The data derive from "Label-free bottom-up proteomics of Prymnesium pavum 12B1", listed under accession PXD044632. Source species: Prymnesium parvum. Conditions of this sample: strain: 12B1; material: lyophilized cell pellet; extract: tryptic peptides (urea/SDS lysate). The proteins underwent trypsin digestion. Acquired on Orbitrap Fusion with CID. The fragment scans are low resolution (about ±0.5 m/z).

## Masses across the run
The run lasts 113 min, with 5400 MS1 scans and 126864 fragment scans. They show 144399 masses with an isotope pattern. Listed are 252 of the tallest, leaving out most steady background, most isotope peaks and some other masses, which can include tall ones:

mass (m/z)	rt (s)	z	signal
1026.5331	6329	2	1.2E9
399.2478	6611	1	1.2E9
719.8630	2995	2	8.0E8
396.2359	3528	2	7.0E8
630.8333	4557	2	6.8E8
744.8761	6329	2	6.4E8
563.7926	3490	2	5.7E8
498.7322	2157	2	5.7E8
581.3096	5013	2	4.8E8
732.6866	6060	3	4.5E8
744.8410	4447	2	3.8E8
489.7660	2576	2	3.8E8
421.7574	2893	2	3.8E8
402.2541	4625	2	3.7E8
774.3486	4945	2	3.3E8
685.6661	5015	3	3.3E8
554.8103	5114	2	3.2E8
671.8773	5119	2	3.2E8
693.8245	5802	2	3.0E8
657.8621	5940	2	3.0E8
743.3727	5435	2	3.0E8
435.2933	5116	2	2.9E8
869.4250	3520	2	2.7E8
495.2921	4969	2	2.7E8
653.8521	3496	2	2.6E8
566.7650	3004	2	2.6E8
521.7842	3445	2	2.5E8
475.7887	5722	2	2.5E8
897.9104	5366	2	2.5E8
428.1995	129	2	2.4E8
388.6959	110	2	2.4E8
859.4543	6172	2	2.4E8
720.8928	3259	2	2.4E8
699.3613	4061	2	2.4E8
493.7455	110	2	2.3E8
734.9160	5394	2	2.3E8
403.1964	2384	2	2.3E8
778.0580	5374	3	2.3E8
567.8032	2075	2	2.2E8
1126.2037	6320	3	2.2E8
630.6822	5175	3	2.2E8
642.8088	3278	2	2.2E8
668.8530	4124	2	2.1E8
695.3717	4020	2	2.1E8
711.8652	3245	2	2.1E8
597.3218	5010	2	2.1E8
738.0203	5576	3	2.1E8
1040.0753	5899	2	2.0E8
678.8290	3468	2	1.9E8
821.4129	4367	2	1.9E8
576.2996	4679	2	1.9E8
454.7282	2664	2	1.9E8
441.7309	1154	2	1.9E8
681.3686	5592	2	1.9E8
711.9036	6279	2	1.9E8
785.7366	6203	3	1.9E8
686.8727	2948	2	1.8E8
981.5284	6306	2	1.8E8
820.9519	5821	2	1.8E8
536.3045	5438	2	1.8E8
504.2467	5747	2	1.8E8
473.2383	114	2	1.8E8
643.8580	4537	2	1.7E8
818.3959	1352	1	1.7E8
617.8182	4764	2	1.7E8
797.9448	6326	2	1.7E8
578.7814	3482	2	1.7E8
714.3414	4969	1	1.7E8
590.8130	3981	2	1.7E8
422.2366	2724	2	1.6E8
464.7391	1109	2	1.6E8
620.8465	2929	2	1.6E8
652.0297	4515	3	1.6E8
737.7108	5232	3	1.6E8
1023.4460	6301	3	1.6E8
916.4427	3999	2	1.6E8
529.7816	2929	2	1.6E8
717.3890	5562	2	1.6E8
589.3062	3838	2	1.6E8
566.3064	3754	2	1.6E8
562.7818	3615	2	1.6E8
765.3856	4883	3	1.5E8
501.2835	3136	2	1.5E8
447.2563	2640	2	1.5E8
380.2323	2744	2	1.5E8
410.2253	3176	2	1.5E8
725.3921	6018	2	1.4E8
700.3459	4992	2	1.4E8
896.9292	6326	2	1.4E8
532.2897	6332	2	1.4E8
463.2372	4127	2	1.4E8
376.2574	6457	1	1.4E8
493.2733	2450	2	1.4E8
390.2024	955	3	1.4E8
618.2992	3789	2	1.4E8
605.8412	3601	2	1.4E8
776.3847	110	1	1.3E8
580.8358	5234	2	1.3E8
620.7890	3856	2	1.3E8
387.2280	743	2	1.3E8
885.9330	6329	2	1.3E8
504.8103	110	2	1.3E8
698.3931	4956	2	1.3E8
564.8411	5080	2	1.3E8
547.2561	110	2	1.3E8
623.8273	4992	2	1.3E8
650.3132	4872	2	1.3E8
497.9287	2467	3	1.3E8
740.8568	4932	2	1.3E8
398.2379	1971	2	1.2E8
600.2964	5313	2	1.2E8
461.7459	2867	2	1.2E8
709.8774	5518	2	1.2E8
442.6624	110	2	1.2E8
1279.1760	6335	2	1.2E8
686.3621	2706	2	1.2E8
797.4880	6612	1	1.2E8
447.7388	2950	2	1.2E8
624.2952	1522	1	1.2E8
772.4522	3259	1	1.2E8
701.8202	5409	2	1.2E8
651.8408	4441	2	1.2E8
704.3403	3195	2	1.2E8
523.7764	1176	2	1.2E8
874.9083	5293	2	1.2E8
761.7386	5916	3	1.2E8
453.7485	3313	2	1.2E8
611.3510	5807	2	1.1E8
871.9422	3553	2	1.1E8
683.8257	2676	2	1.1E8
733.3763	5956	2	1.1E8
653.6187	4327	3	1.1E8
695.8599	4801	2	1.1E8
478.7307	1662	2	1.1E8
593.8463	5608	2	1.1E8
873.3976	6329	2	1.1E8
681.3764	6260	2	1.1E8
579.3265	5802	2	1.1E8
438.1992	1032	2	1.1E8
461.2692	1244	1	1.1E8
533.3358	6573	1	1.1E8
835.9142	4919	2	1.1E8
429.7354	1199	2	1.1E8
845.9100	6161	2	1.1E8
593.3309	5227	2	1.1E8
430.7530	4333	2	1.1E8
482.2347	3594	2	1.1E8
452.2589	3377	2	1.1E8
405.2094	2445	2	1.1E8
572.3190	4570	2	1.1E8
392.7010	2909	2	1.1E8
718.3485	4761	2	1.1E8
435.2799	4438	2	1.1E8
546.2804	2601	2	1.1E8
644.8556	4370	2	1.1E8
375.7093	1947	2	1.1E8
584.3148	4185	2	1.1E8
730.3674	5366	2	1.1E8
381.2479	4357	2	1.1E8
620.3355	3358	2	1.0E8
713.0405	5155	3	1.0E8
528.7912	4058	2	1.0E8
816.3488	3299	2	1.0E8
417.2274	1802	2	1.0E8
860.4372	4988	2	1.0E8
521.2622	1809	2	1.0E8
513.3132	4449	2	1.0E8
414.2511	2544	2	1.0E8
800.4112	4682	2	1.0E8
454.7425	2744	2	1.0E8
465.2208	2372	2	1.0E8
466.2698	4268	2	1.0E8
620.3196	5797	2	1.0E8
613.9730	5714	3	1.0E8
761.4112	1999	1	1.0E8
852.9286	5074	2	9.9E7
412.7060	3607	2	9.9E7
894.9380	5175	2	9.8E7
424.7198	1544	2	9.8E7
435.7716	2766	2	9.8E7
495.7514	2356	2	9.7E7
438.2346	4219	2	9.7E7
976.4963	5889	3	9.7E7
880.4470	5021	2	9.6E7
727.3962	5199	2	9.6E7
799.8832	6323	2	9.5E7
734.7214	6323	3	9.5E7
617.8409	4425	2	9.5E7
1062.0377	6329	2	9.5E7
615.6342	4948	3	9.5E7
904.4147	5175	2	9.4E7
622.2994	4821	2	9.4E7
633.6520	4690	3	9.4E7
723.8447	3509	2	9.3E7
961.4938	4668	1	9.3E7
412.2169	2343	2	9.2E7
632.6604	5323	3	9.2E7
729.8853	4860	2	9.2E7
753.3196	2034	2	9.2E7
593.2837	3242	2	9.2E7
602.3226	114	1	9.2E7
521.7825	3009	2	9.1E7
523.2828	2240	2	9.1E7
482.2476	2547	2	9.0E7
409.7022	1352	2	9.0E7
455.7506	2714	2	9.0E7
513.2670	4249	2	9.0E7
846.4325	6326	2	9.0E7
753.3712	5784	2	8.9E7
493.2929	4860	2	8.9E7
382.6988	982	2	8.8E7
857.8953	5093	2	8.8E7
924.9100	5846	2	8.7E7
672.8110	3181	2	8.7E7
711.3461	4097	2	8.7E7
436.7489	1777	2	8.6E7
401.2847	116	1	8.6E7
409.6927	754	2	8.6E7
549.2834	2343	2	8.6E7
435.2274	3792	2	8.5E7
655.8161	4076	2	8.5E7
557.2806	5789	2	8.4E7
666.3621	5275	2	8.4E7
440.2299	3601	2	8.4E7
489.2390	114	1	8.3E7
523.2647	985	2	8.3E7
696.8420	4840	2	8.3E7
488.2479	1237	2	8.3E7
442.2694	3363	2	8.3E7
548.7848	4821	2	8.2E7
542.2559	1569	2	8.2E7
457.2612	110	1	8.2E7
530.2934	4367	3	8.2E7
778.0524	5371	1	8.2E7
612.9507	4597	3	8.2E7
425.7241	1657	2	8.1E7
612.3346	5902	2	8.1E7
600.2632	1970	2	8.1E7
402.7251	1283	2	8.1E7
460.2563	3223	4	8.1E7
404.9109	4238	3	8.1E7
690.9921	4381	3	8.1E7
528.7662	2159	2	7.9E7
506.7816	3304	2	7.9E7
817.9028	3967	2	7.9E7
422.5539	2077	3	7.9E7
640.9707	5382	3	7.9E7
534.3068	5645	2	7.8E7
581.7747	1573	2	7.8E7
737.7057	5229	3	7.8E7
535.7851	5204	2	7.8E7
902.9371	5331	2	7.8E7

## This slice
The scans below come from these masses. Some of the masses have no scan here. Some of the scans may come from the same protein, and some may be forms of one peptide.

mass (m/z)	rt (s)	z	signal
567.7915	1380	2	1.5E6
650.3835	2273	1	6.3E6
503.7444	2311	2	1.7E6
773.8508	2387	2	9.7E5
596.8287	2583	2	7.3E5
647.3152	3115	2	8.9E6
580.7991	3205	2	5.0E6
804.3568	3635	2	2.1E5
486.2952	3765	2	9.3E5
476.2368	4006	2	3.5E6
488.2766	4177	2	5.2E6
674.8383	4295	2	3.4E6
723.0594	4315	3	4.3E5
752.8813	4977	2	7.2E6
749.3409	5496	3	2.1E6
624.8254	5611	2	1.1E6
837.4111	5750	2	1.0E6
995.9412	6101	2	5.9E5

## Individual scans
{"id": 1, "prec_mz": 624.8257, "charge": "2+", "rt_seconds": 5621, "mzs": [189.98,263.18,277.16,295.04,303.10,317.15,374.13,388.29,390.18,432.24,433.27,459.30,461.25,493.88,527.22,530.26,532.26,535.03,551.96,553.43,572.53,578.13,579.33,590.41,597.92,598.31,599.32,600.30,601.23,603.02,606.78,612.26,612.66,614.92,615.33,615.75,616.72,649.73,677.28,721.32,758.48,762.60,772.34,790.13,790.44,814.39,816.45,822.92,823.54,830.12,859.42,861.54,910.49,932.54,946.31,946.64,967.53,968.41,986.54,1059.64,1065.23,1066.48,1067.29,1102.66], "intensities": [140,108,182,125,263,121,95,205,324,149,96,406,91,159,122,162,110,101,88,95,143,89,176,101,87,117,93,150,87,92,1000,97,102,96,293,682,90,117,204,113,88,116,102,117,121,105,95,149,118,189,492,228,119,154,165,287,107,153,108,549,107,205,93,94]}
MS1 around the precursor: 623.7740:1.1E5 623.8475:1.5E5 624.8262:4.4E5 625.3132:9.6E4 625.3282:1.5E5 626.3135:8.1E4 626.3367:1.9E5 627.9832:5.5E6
Likeliest peptide: [+42.0106]-M[+15.9949]LSTDAIAAAVK (0.99)
Source protein: methionine synthase (AB1Y20_000608, A0AB34K906)
Interpreted peaks:
mz,ion
189.98,b1
303.10,b2
317.15,y3
388.29,y4
390.18,b3
459.30,y5
572.53,y6
615.75,parent-H2O²⁺
677.28,b6
758.48,y8
772.34,b7-H2O
790.44,b7
859.42,y9
861.54,b8
932.54,b9
946.64,y10
1059.64,y11
1102.66,b11

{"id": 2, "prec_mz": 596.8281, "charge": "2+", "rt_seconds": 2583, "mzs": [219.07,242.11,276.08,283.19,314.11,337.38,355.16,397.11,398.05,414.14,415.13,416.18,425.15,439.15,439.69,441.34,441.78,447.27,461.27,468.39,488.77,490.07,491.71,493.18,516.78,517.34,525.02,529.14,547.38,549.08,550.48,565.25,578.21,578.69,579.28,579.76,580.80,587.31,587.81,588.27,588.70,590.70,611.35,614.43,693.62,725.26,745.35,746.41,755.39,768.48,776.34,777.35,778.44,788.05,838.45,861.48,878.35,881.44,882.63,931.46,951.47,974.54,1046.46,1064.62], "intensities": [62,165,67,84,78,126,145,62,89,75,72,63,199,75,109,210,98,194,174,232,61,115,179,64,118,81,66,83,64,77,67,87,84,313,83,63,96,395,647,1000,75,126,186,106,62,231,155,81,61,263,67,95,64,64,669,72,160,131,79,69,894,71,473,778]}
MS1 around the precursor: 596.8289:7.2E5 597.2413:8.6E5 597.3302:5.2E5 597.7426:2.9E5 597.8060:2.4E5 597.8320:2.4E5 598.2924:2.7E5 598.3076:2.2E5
Likeliest peptide: KLILNGEYDK (0.99)
Source protein: methionine synthase (AB1Y20_000608, A0AB34K906)
Interpreted peaks:
mz,ion
242.11,b2
337.38,b3-H2O
355.16,b3
425.15,y3
468.39,b4
565.25,b5-NH3
587.81,parent-H2O²⁺
611.35,y5
725.26,y6
768.48,b7
838.45,y7
931.46,b8
951.47,y8
1046.46,b9
1064.62,y9

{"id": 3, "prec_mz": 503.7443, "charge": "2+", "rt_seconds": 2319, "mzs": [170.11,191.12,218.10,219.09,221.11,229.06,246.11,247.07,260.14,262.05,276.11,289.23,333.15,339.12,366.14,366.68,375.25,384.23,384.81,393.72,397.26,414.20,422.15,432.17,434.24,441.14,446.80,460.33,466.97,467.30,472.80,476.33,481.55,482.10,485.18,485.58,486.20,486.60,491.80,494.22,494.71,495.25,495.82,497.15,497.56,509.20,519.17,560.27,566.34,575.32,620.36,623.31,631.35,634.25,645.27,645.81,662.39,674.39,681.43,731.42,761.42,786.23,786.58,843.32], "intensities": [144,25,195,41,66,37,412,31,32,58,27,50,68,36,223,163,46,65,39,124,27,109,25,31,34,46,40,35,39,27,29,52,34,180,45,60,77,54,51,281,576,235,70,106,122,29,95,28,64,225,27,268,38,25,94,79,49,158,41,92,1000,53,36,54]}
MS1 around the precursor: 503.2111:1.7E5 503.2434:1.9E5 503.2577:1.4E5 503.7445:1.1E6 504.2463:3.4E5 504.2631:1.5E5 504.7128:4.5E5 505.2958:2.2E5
Likeliest peptide: NMSVAEVEK (0.99)
Source protein: methionine synthase (AB1Y20_000608, A0AB34K906)
Interpreted peaks:
mz,ion
218.10,a2
229.06,b2-NH3
246.11,b2
276.11,y2
333.15,b3
375.25,y3
414.20,b4-H2O
432.17,b4
485.18,b5-H2O
494.71,parent-H2O²⁺
575.32,y5
674.39,y6
731.42,b7
761.42,y7
843.32,b8-NH3

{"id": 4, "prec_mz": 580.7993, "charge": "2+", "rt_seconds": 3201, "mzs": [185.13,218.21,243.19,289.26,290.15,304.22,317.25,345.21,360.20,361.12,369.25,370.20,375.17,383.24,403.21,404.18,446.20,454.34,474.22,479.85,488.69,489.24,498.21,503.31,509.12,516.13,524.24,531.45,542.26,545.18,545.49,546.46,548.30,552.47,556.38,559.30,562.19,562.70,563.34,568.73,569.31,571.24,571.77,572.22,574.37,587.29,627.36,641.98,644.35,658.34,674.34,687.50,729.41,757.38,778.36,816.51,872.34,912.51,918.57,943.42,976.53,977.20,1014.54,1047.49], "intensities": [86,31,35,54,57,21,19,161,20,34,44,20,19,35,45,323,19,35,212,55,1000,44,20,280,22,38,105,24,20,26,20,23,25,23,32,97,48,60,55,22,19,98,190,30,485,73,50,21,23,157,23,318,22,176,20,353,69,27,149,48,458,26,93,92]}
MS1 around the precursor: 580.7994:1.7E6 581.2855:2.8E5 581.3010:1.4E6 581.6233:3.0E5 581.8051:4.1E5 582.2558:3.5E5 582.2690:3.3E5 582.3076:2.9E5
Likeliest peptide: IAC[+57.0215]ELAVDAAK (0.99)
Source protein: methionine synthase (AB1Y20_000608, A0AB34K906)
Interpreted peaks:
mz,ion
185.13,b2
218.21,y2
289.26,y3
317.25,a3
345.21,b3
404.18,y4
446.20,a4
474.22,b4
488.69,y9²⁺
503.31,y5
524.24,y10²⁺
556.38,y6-H2O
559.30,a5
569.31,b5-H2O
571.77,parent-H2O²⁺
574.37,y6
587.29,b5
658.34,b6
687.50,y7
729.41,a7
757.38,b7
816.51,y8
872.34,b8
943.42,b9
976.53,y9
1014.54,b10
1047.49,y10

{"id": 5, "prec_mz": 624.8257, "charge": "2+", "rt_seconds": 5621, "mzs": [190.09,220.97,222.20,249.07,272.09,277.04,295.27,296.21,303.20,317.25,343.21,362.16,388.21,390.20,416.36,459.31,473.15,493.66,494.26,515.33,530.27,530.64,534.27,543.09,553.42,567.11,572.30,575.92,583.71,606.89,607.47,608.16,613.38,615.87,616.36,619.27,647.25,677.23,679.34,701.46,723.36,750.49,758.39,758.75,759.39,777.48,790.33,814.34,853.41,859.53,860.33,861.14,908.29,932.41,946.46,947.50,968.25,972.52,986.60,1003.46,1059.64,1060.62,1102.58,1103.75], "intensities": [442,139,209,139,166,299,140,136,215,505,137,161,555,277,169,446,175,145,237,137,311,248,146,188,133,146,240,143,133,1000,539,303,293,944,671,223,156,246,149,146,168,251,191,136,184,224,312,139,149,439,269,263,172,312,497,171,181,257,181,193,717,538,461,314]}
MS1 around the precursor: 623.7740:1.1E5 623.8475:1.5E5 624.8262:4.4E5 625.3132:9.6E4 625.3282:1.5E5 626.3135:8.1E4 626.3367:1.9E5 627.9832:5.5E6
The same precursor as scan 1 and at about the same time. Recurring here: scan 1's y3, y4, y5, y6, y8, y9, y10 and y11.
Likeliest peptide: [+42.0106]-M[+15.9949]LSTDAIAAAVK (0.99)
Source protein: methionine synthase (AB1Y20_000608, A0AB34K906)
Interpreted peaks:
mz,ion
190.09,b1
303.20,b2
317.25,y3
362.16,a3
388.21,y4
390.20,b3
459.31,y5
473.15,b4-H2O
530.27,y11²⁺
572.30,y6
615.87,parent-H2O²⁺
677.23,b6
758.39,y8
790.33,b7
859.53,y9
932.41,b9
946.46,y10
947.50,y10 isotope
1003.46,b10
1059.64,y11
1060.62,y11 isotope
1102.58,b11
1103.75,b11 isotope

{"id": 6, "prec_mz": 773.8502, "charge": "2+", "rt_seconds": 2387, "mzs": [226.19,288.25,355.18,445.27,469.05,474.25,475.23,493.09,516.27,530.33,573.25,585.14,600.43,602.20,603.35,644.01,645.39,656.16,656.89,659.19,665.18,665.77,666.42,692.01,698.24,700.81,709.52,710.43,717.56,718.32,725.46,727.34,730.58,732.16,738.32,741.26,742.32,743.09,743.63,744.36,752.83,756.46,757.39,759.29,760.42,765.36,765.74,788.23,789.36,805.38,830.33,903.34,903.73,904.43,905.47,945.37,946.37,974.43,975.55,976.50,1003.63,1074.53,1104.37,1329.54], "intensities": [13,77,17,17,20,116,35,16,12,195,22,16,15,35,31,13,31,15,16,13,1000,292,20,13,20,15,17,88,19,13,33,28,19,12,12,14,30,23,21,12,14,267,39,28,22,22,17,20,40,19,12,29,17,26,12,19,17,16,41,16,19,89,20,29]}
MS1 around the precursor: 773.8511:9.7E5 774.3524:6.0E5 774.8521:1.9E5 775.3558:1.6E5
Likeliest peptide: FAPQEADADQPTEK (0.99)
Source protein: Vps53 N-terminal domain-containing protein (AB1Y20_009447, A0AB34K1H0)
Interpreted peaks:
mz,ion
288.25,a3
474.25,y4
475.23,y4 isotope
573.25,b5
602.20,y5
665.18,y12²⁺
742.32,b7-NH3
759.29,b7
903.34,y8
945.37,b9

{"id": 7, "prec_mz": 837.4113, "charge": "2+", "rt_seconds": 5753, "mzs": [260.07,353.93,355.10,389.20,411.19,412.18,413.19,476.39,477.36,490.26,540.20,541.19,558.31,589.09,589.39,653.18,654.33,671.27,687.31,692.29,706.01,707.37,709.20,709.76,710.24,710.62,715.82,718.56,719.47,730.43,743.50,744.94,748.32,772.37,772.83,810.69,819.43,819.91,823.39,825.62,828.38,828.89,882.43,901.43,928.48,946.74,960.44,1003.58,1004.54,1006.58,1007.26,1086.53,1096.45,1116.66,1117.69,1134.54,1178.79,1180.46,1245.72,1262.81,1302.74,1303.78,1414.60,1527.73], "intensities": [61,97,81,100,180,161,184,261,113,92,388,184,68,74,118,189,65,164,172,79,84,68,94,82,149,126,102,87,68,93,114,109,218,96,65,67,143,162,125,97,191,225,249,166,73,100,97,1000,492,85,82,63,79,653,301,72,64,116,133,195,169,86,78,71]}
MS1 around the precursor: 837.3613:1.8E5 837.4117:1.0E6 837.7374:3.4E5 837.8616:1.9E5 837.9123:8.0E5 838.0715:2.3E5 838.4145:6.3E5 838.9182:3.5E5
Likeliest peptide: EGGQGELGLDELSELK (0.99)
Source protein: Vps53 N-terminal domain-containing protein (AB1Y20_009447, A0AB34K1H0)
Interpreted peaks:
mz,ion
389.20,y3
411.19,b5-H2O
476.39,y4
477.36,y4 isotope
540.20,b6-H2O
558.31,b6
589.39,y5
671.27,b7
715.82,y13²⁺
718.56,y6
772.83,y15²⁺
823.39,b9-H2O
828.38,parent-H2O²⁺
1003.58,y9
1004.54,y9 isotope
1116.66,y10
1117.69,y10 isotope
1245.72,y11
1302.74,y12
1303.78,y12 isotope
1414.60,b14
1527.73,b15

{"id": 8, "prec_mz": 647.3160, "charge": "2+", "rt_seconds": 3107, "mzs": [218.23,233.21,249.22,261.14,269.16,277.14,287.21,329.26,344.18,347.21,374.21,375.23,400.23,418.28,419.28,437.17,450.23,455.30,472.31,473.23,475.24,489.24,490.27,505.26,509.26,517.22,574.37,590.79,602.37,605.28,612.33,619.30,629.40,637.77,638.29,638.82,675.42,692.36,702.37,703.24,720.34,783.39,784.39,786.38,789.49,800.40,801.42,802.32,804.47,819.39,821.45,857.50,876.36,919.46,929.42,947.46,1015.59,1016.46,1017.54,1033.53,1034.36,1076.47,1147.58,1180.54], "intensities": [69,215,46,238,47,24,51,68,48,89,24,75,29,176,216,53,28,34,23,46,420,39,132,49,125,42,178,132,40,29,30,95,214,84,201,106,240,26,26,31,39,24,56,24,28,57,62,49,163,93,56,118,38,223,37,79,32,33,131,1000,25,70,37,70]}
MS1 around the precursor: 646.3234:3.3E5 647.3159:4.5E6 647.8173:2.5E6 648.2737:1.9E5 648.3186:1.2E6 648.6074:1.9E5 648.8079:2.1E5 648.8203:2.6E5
Likeliest peptide: IFNDETVGAEAK (0.99)
Source protein: methionine synthase (AB1Y20_000608, A0AB34K906)
Interpreted peaks:
mz,ion
218.23,y2
233.21,a2
261.14,b2
347.21,y3 or a3
375.23,b3
400.23,y4-H2O
418.28,y4
472.31,b4-H2O
473.23,b4-NH3
475.24,y5
490.27,b4
517.22,y10²⁺
574.37,y6
590.79,y11²⁺
602.37,b5-NH3
619.30,b5
638.29,parent-H2O²⁺
675.42,y7
692.36,a6
702.37,b6-H2O
703.24,b6-NH3
720.34,b6
786.38,y8-H2O
801.42,b7-H2O
804.47,y8
819.39,b7
876.36,b8
919.46,y9
929.42,b9-H2O
947.46,b9
1015.59,y10-H2O
1016.46,y10-NH3
1033.53,y10
1034.36,y10 isotope
1076.47,b10
1147.58,b11
1180.54,y11

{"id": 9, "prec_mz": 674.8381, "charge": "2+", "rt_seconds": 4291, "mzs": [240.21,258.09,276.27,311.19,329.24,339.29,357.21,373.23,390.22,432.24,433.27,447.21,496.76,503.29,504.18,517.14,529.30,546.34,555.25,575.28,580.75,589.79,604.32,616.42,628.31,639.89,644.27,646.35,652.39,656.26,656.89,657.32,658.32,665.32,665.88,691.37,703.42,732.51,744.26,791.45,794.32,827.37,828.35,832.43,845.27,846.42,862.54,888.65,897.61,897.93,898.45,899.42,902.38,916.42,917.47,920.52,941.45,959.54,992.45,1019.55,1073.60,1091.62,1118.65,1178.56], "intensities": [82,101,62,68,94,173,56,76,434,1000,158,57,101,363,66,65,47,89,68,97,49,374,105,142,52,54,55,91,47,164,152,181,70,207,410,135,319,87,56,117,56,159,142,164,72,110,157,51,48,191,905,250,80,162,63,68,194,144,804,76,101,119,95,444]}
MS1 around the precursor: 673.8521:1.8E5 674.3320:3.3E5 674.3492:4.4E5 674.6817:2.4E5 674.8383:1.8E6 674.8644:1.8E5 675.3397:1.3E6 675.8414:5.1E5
Likeliest peptide: AVSVC[+57.0215]ESLLNEK (0.99)
Source protein: methionine synthase (AB1Y20_000608, A0AB34K906)
Interpreted peaks:
mz,ion
240.21,b3-H2O
258.09,b3
276.27,y2
329.24,a4
339.29,b4-H2O
357.21,b4
373.23,y3-NH3
390.22,y3
496.76,y8²⁺
503.29,y4
504.18,y4 isotope
517.14,b5
546.34,y9²⁺
580.75,y10-H2O²⁺
589.79,y10²⁺
616.42,y5
628.31,b6-H2O
646.35,b6
665.88,parent-H2O²⁺
703.42,y6
832.43,y7
846.42,b8
941.45,b9-H2O
959.54,b9
992.45,y8
1073.60,b10
1091.62,y9
1178.56,y10

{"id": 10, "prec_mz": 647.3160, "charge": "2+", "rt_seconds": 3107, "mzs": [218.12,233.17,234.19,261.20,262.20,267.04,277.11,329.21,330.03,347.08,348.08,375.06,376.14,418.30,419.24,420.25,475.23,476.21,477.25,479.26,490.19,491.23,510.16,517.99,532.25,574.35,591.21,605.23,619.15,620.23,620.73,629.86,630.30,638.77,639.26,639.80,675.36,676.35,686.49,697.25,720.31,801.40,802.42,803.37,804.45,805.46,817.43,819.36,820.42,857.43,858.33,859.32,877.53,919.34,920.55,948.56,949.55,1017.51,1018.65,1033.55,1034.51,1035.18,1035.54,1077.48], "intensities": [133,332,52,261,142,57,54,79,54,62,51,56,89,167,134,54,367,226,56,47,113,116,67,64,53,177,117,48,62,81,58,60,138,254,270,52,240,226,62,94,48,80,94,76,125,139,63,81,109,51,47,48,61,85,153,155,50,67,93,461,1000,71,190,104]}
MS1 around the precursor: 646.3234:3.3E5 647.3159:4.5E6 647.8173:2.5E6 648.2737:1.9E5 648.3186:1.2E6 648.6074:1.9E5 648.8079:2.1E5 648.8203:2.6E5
Same precursor as scan 8 and at about the same time. Shared peaks include scan 8's y2, y4, y5, y6, y7, y8, y9 and y10.
Likeliest peptide: IFNDETVGAEAK (0.99)
Source protein: methionine synthase (AB1Y20_000608, A0AB34K906)
Interpreted peaks:
mz,ion
218.12,y2
233.17,a2
261.20,b2
418.30,y4
475.23,y5
490.19,b4
574.35,y6
591.21,a5 or y11²⁺
619.15,b5
675.36,y7
720.31,b6
801.40,b7-H2O
802.42,b7-NH3
804.45,y8
819.36,b7
859.32,b8-NH3
919.34,y9
1033.55,y10

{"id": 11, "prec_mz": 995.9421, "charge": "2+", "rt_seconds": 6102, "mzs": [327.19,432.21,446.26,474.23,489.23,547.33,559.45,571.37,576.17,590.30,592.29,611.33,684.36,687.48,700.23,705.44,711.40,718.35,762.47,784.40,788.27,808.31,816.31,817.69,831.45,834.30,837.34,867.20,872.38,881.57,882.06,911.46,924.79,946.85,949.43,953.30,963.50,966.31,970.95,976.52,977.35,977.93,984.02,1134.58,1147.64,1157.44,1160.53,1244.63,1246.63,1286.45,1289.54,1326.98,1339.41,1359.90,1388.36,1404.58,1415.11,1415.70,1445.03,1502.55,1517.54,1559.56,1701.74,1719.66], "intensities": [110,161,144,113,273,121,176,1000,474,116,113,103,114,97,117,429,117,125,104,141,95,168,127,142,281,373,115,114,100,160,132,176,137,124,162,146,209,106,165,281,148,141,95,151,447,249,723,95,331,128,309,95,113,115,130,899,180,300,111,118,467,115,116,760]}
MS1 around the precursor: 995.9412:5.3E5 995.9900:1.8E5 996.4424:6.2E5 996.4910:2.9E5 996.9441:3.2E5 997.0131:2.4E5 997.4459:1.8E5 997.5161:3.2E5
Likeliest peptide: AALFAIDEYYEESGC[+57.0215]PR (0.99)
Source protein: methionine synthase (AB1Y20_000608, A0AB34K906)
Interpreted peaks:
mz,ion
432.21,y3
446.26,a5
474.23,b5
489.23,y4
559.45,a6
576.17,y5
684.36,b7-H2O
705.44,y6
816.31,y7-H2O
831.45,b8
834.30,y7
976.52,b9-H2O
977.35,b9-H2O isotope
1157.44,b10
1160.53,y9
1286.45,b11
1289.54,y10
1404.58,y11
1415.70,b12
1502.55,b13
1517.54,y12
1559.56,b14
1701.74,b15-H2O
1719.66,b15

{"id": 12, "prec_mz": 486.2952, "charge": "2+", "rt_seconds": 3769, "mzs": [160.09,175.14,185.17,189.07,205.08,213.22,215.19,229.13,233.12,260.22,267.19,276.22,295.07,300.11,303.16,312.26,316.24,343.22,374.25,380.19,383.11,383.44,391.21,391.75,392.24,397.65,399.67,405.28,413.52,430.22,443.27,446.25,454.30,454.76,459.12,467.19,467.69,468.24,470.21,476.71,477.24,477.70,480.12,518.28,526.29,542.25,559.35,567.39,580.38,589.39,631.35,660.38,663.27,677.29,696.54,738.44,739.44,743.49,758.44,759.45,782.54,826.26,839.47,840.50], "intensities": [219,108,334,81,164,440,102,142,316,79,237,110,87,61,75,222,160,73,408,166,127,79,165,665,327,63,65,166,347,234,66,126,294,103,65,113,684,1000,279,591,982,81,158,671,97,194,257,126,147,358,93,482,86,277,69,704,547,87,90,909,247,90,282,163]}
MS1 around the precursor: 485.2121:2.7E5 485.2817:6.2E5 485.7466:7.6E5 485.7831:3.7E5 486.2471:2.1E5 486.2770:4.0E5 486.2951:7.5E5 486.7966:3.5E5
Likeliest peptide: VLVAALETR (0.99)
Source protein: Vps53 N-terminal domain-containing protein (AB1Y20_009447, A0AB34K1H0)
Interpreted peaks:
mz,ion
175.14,y1
185.17,a2
213.22,b2
276.22,y2
312.26,b3
380.19,y7²⁺
383.44,b4
405.28,y3
454.30,b5
477.24,parent-H2O²⁺
518.28,y4
567.39,b6
589.39,y5
660.38,y6
696.54,b7
759.45,y7

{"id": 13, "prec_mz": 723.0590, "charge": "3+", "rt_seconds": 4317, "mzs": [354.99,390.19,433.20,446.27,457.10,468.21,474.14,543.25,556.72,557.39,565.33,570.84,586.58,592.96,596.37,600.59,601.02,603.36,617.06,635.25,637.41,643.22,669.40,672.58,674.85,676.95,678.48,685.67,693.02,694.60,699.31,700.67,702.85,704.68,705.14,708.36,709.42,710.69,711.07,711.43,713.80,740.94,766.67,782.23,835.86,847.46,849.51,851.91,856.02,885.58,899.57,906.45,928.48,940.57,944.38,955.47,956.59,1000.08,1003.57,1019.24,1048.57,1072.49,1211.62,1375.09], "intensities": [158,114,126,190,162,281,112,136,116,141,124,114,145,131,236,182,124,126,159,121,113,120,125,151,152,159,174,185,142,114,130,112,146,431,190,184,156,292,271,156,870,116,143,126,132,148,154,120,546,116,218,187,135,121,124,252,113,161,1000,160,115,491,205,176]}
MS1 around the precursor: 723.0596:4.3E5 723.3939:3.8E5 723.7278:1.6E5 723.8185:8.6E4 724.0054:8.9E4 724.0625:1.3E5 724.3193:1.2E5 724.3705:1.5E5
Likeliest peptide: APSNSPAPAAATKPPVYSSLLK (0.90)
Source protein: Prenyltransferase (AB1Y20_017519, A0AB34JP90)
Interpreted peaks:
mz,ion
457.10,b5
468.21,b11²⁺
617.06,y11²⁺
856.02,y17²⁺
899.57,y18²⁺
906.45,y8
1000.08,y20²⁺
1003.57,y9
1048.57,y21²⁺

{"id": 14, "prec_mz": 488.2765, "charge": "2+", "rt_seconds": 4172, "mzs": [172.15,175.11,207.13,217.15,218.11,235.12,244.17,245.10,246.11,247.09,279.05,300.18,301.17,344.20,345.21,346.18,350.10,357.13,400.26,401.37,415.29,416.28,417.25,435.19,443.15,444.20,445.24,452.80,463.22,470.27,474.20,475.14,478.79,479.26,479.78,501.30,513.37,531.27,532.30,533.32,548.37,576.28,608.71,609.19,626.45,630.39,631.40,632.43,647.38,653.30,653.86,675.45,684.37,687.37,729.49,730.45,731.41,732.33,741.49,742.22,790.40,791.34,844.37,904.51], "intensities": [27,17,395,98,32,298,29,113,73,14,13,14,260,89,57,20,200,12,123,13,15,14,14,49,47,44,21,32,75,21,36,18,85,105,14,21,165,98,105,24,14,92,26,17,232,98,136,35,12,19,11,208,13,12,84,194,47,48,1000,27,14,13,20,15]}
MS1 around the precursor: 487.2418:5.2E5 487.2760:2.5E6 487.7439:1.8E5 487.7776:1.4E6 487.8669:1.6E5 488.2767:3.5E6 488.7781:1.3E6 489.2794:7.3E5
Likeliest peptide: AYDILVGPK (0.99)
Source protein: methionine synthase (AB1Y20_000608, A0AB34K906)
Interpreted peaks:
mz,ion
207.13,a2
217.15,b2-H2O
235.12,b2
244.17,y2
301.17,y3
350.10,b3
400.26,y4
401.37,y4 isotope
435.19,a4
452.80,y8²⁺
463.22,b4
479.26,parent-H2O²⁺
513.37,y5
576.28,b5
626.45,y6
675.45,b6
732.33,b7
741.49,y7

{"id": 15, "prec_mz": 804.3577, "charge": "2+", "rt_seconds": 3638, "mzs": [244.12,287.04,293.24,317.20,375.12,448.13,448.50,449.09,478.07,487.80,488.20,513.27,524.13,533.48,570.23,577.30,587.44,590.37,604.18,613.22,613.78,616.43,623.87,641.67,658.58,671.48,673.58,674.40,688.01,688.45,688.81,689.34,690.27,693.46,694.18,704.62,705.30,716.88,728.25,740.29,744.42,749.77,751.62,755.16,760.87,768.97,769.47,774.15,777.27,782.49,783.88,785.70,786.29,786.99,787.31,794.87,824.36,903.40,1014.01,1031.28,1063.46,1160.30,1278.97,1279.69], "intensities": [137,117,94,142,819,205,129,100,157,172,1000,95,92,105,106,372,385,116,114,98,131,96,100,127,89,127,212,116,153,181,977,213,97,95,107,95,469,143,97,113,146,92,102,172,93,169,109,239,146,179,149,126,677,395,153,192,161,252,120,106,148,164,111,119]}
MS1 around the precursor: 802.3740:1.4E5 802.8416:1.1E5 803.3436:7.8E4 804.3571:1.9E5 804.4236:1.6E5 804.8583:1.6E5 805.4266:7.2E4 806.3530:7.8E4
Likeliest peptide: AEQSEQMVQEIC[+57.0215]R (0.99)
Source protein: Vps53 N-terminal domain-containing protein (AB1Y20_009447, A0AB34K1H0)
Interpreted peaks:
mz,ion
317.20,y2-H2O
448.13,y3
577.30,y4
705.30,y5
768.97,y12²⁺
786.29,b7-H2O
903.40,b8
1031.28,b9
1063.46,y8
1160.30,b10
1279.69,y10

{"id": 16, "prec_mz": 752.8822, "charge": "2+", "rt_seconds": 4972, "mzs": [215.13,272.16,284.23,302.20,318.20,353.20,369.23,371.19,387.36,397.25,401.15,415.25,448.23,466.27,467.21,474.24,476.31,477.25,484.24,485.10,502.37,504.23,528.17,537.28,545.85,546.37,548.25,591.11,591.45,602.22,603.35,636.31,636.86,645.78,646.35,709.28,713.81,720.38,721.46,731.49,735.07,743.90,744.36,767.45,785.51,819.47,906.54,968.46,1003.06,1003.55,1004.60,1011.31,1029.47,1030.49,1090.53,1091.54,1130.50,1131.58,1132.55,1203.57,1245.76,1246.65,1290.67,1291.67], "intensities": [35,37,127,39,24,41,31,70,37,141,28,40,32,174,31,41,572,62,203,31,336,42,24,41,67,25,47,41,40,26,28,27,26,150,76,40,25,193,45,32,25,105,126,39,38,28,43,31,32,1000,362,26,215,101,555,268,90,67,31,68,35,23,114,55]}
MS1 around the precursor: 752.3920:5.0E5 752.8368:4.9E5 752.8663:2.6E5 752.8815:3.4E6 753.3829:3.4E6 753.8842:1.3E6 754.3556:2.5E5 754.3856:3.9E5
Likeliest peptide: TLSISPSVEDPGFR (0.99)
Source protein: methionine synthase (AB1Y20_000608, A0AB34K906)
Interpreted peaks:
mz,ion
215.13,b2
284.23,b3-H2O
302.20,b3
387.36,a4
397.25,b4-H2O
415.25,b4
474.24,a5
476.31,y4
477.25,y4 isotope
484.24,b5-H2O
485.10,b5-H2O isotope
502.37,b5
545.85,y10²⁺
591.45,y5
645.78,y12²⁺
720.38,y6
721.46,y6 isotope
743.90,parent-H2O²⁺
767.45,b8-H2O
785.51,b8
819.47,y7
906.54,y8
1003.55,y9
1004.60,y9 isotope
1029.47,b10
1030.49,b10 isotope
1090.53,y10
1091.54,y10 isotope
1203.57,y11
1290.67,y12
1291.67,y12 isotope

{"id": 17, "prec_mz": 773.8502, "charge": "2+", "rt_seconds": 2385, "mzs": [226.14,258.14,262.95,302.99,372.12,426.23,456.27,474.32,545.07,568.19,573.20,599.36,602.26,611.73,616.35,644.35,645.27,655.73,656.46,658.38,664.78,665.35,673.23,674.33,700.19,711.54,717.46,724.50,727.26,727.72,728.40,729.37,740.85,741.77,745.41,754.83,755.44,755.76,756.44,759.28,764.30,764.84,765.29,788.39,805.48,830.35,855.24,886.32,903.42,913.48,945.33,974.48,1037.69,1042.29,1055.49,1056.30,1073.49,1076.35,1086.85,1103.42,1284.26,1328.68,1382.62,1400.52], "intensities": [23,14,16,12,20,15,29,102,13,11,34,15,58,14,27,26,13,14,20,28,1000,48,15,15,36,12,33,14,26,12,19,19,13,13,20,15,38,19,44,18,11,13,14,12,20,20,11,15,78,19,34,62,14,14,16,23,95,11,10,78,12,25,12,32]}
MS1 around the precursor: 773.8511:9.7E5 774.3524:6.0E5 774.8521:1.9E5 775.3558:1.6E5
The same precursor as scan 6 and at about the same time. Shared peaks include scan 6's b5, b9, y4, y5, y8 and y12²⁺.
Likeliest peptide: FAPQEADADQPTEK (0.99)
Source protein: Vps53 N-terminal domain-containing protein (AB1Y20_009447, A0AB34K1H0)
Interpreted peaks:
mz,ion
456.27,y4-H2O
474.32,y4
573.20,b5
602.26,y5
644.35,b6
645.27,b6 isotope
664.78,y12²⁺
717.46,y6
903.42,y8
945.33,b9
974.48,y9
1056.30,b10-NH3
1073.49,b10
1103.42,y10
1328.68,y12
1400.52,b13

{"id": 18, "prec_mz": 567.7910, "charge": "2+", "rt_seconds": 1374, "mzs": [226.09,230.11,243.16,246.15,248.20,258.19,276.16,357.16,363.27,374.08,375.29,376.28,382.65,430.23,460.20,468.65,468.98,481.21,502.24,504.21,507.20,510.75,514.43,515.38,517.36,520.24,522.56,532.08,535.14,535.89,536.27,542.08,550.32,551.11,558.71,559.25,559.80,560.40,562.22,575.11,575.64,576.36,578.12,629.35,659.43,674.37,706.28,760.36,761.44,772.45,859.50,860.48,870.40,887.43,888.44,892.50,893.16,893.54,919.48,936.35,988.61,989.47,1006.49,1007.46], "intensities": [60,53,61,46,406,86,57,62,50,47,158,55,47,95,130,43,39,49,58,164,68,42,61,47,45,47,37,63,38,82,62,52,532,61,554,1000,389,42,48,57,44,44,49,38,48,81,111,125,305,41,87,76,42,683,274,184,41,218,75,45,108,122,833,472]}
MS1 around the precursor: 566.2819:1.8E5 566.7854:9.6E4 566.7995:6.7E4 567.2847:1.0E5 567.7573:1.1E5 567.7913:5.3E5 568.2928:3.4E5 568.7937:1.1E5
Relative to scan 3, this peptide measures about 128.09 Da heavier. Recurring here: scan 3's y2, y3, y6 and y7. Shifted by that mass: that scan's b7 to 859.50 (b8 here).
Likeliest peptide: KNMSVAEVEK (0.99)
Source protein: methionine synthase (AB1Y20_000608, A0AB34K906)
Interpreted peaks:
mz,ion
226.09,b2-NH3
243.16,b2
258.19,y2-H2O
276.16,y2
375.29,y3
376.28,y3 isotope
430.23,b8²⁺
504.21,y4
559.25,parent-H2O²⁺
674.37,y6
760.36,b7
761.44,y7
859.50,b8
892.50,y8
988.61,b9
989.47,y9-NH3
1006.49,y9
1007.46,y9 isotope

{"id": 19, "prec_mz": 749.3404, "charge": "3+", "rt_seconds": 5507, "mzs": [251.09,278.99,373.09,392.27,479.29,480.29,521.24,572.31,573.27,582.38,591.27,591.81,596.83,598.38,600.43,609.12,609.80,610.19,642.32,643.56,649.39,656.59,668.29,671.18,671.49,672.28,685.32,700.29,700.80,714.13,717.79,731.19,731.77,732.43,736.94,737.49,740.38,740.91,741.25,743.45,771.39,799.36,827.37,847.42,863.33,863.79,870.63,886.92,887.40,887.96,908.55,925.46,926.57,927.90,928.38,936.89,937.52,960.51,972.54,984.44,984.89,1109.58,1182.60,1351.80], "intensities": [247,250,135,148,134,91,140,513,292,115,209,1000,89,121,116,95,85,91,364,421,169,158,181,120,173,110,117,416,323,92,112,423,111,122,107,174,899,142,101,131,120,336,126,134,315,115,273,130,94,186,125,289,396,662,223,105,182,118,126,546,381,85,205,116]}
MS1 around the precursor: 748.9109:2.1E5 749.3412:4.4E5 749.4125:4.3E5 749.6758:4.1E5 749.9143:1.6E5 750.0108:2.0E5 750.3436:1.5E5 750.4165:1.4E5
Likeliest peptide: DYIEQVVLNESEDGDHVER (0.90)
Source protein: methionine synthase (AB1Y20_000608, A0AB34K906)
Interpreted peaks:
mz,ion
251.09,a2
278.99,b2
392.27,b3
521.24,b4
643.56,y11²⁺
649.39,b5
700.29,y12²⁺
743.45,parent-H2O³⁺
799.36,y14²⁺
827.37,y7
847.42,b7
863.33,y15²⁺
927.90,y16²⁺
960.51,b8
984.44,y17²⁺

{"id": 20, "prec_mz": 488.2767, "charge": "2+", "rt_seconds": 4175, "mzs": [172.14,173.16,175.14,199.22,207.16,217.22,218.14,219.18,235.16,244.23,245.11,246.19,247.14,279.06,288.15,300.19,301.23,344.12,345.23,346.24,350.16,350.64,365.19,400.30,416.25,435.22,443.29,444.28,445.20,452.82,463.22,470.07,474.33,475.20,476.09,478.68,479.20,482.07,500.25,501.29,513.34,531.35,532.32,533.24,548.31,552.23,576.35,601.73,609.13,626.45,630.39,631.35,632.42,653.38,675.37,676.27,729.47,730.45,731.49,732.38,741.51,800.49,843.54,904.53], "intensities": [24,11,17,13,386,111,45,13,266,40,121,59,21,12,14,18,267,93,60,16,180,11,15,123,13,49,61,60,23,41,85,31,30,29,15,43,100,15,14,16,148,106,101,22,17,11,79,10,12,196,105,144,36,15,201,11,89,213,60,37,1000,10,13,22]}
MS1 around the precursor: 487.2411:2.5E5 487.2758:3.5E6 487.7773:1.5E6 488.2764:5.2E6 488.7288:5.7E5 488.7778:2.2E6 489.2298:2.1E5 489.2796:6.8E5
Same precursor as scan 14 and at about the same time. Recurring here: scan 14's b7, y2, y3, y4, y5, y6, y7 and y8²⁺.
Likeliest peptide: AYDILVGPK (0.99)
Source protein: methionine synthase (AB1Y20_000608, A0AB34K906)
Interpreted peaks:
mz,ion
207.16,a2
217.22,b2-H2O
235.16,b2
244.23,y2
301.23,y3
350.16,b3
400.30,y4
435.22,a4
452.82,y8²⁺
463.22,b4
479.20,parent-H2O²⁺
513.34,y5
576.35,b5
626.45,y6
675.37,b6
676.27,b6 isotope
732.38,b7
741.51,y7
904.53,y8

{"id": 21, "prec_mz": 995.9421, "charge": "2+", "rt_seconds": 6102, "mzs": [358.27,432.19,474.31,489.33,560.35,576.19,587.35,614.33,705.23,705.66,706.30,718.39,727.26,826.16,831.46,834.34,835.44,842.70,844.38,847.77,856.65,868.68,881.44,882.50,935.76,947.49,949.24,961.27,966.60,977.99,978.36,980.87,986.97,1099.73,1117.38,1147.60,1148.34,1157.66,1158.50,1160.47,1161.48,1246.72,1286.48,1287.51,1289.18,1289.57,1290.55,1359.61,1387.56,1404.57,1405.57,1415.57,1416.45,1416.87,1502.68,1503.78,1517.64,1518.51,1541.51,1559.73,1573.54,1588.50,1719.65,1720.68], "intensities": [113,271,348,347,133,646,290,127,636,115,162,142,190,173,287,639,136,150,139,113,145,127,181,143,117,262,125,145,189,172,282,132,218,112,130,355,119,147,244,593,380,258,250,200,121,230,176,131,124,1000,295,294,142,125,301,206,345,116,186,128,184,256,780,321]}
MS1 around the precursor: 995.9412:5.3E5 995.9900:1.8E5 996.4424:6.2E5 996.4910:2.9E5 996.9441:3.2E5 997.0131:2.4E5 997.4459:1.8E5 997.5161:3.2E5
Same precursor as scan 11 and at about the same time. Shared peaks include that scan's y4, y5, y6, y7, y9, y10, y11 and y12.
Likeliest peptide: AALFAIDEYYEESGC[+57.0215]PR (0.99)
Source protein: methionine synthase (AB1Y20_000608, A0AB34K906)
Interpreted peaks:
mz,ion
432.19,y3
474.31,b5
489.33,y4
576.19,y5
587.35,b6
705.23,y6
831.46,b8
834.34,y7
835.44,y7 isotope
986.97,parent-H2O²⁺
1157.66,b10
1160.47,y9
1161.48,y9 isotope
1286.48,b11
1287.51,b11 isotope
1289.57,y10
1290.55,y10 isotope
1387.56,y11-NH3
1404.57,y11
1405.57,y11 isotope
1415.57,b12
1416.45,b12 isotope
1502.68,b13
1503.78,b13 isotope
1517.64,y12
1518.51,y12 isotope
1559.73,b14
1719.65,b15
1720.68,b15 isotope

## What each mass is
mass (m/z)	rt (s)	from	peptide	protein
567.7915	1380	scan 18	KNMSVAEVEK	methionine synthase (A0AB34K906)
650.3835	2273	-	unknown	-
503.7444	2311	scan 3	NMSVAEVEK	methionine synthase (A0AB34K906)
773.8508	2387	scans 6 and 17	FAPQEADADQPTEK	Vps53 N-terminal domain-containing protein (A0AB34K1H0)
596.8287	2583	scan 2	KLILNGEYDK	methionine synthase (A0AB34K906)
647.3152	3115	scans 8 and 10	IFNDETVGAEAK	methionine synthase (A0AB34K906)
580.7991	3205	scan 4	IAC[+57.0215]ELAVDAAK	methionine synthase (A0AB34K906)
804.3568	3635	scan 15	AEQSEQMVQEIC[+57.0215]R	Vps53 N-terminal domain-containing protein (A0AB34K1H0)
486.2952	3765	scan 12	VLVAALETR	Vps53 N-terminal domain-containing protein (A0AB34K1H0)
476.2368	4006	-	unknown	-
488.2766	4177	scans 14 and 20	AYDILVGPK	methionine synthase (A0AB34K906)
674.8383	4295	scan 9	AVSVC[+57.0215]ESLLNEK	methionine synthase (A0AB34K906)
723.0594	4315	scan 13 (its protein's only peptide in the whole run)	APSNSPAPAAATKPPVYSSLLK	Prenyltransferase (A0AB34JP90) (rests on one peptide)
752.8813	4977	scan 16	TLSISPSVEDPGFR	methionine synthase (A0AB34K906)
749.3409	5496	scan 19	DYIEQVVLNESEDGDHVER	methionine synthase (A0AB34K906)
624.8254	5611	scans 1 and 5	[+42.0106]-M[+15.9949]LSTDAIAAAVK	methionine synthase (A0AB34K906)
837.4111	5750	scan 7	EGGQGELGLDELSELK	Vps53 N-terminal domain-containing protein (A0AB34K1H0)
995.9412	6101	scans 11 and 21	AALFAIDEYYEESGC[+57.0215]PR	methionine synthase (A0AB34K906)

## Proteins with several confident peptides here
- Scans 1, 2, 3, 4, 5, 8, 9, 10, 11, 14, 16, 18, 19, 20 and 21: 11 peptides of methionine synthase (AB1Y20_000608, A0AB34K906). These scans cover residues 1-12, 187-197, 220-233, 272-288, 459-468, 590-598, 701-719, 970-981, 1076-1087 and 1320-1329 of its 1341 residues.
- Scans 6, 7, 12, 15 and 17: 4 peptides of Vps53 N-terminal domain-containing protein (AB1Y20_009447, A0AB34K1H0). These scans cover residues 5-20, 120-132, 364-377 and 567-575 of its 764 residues.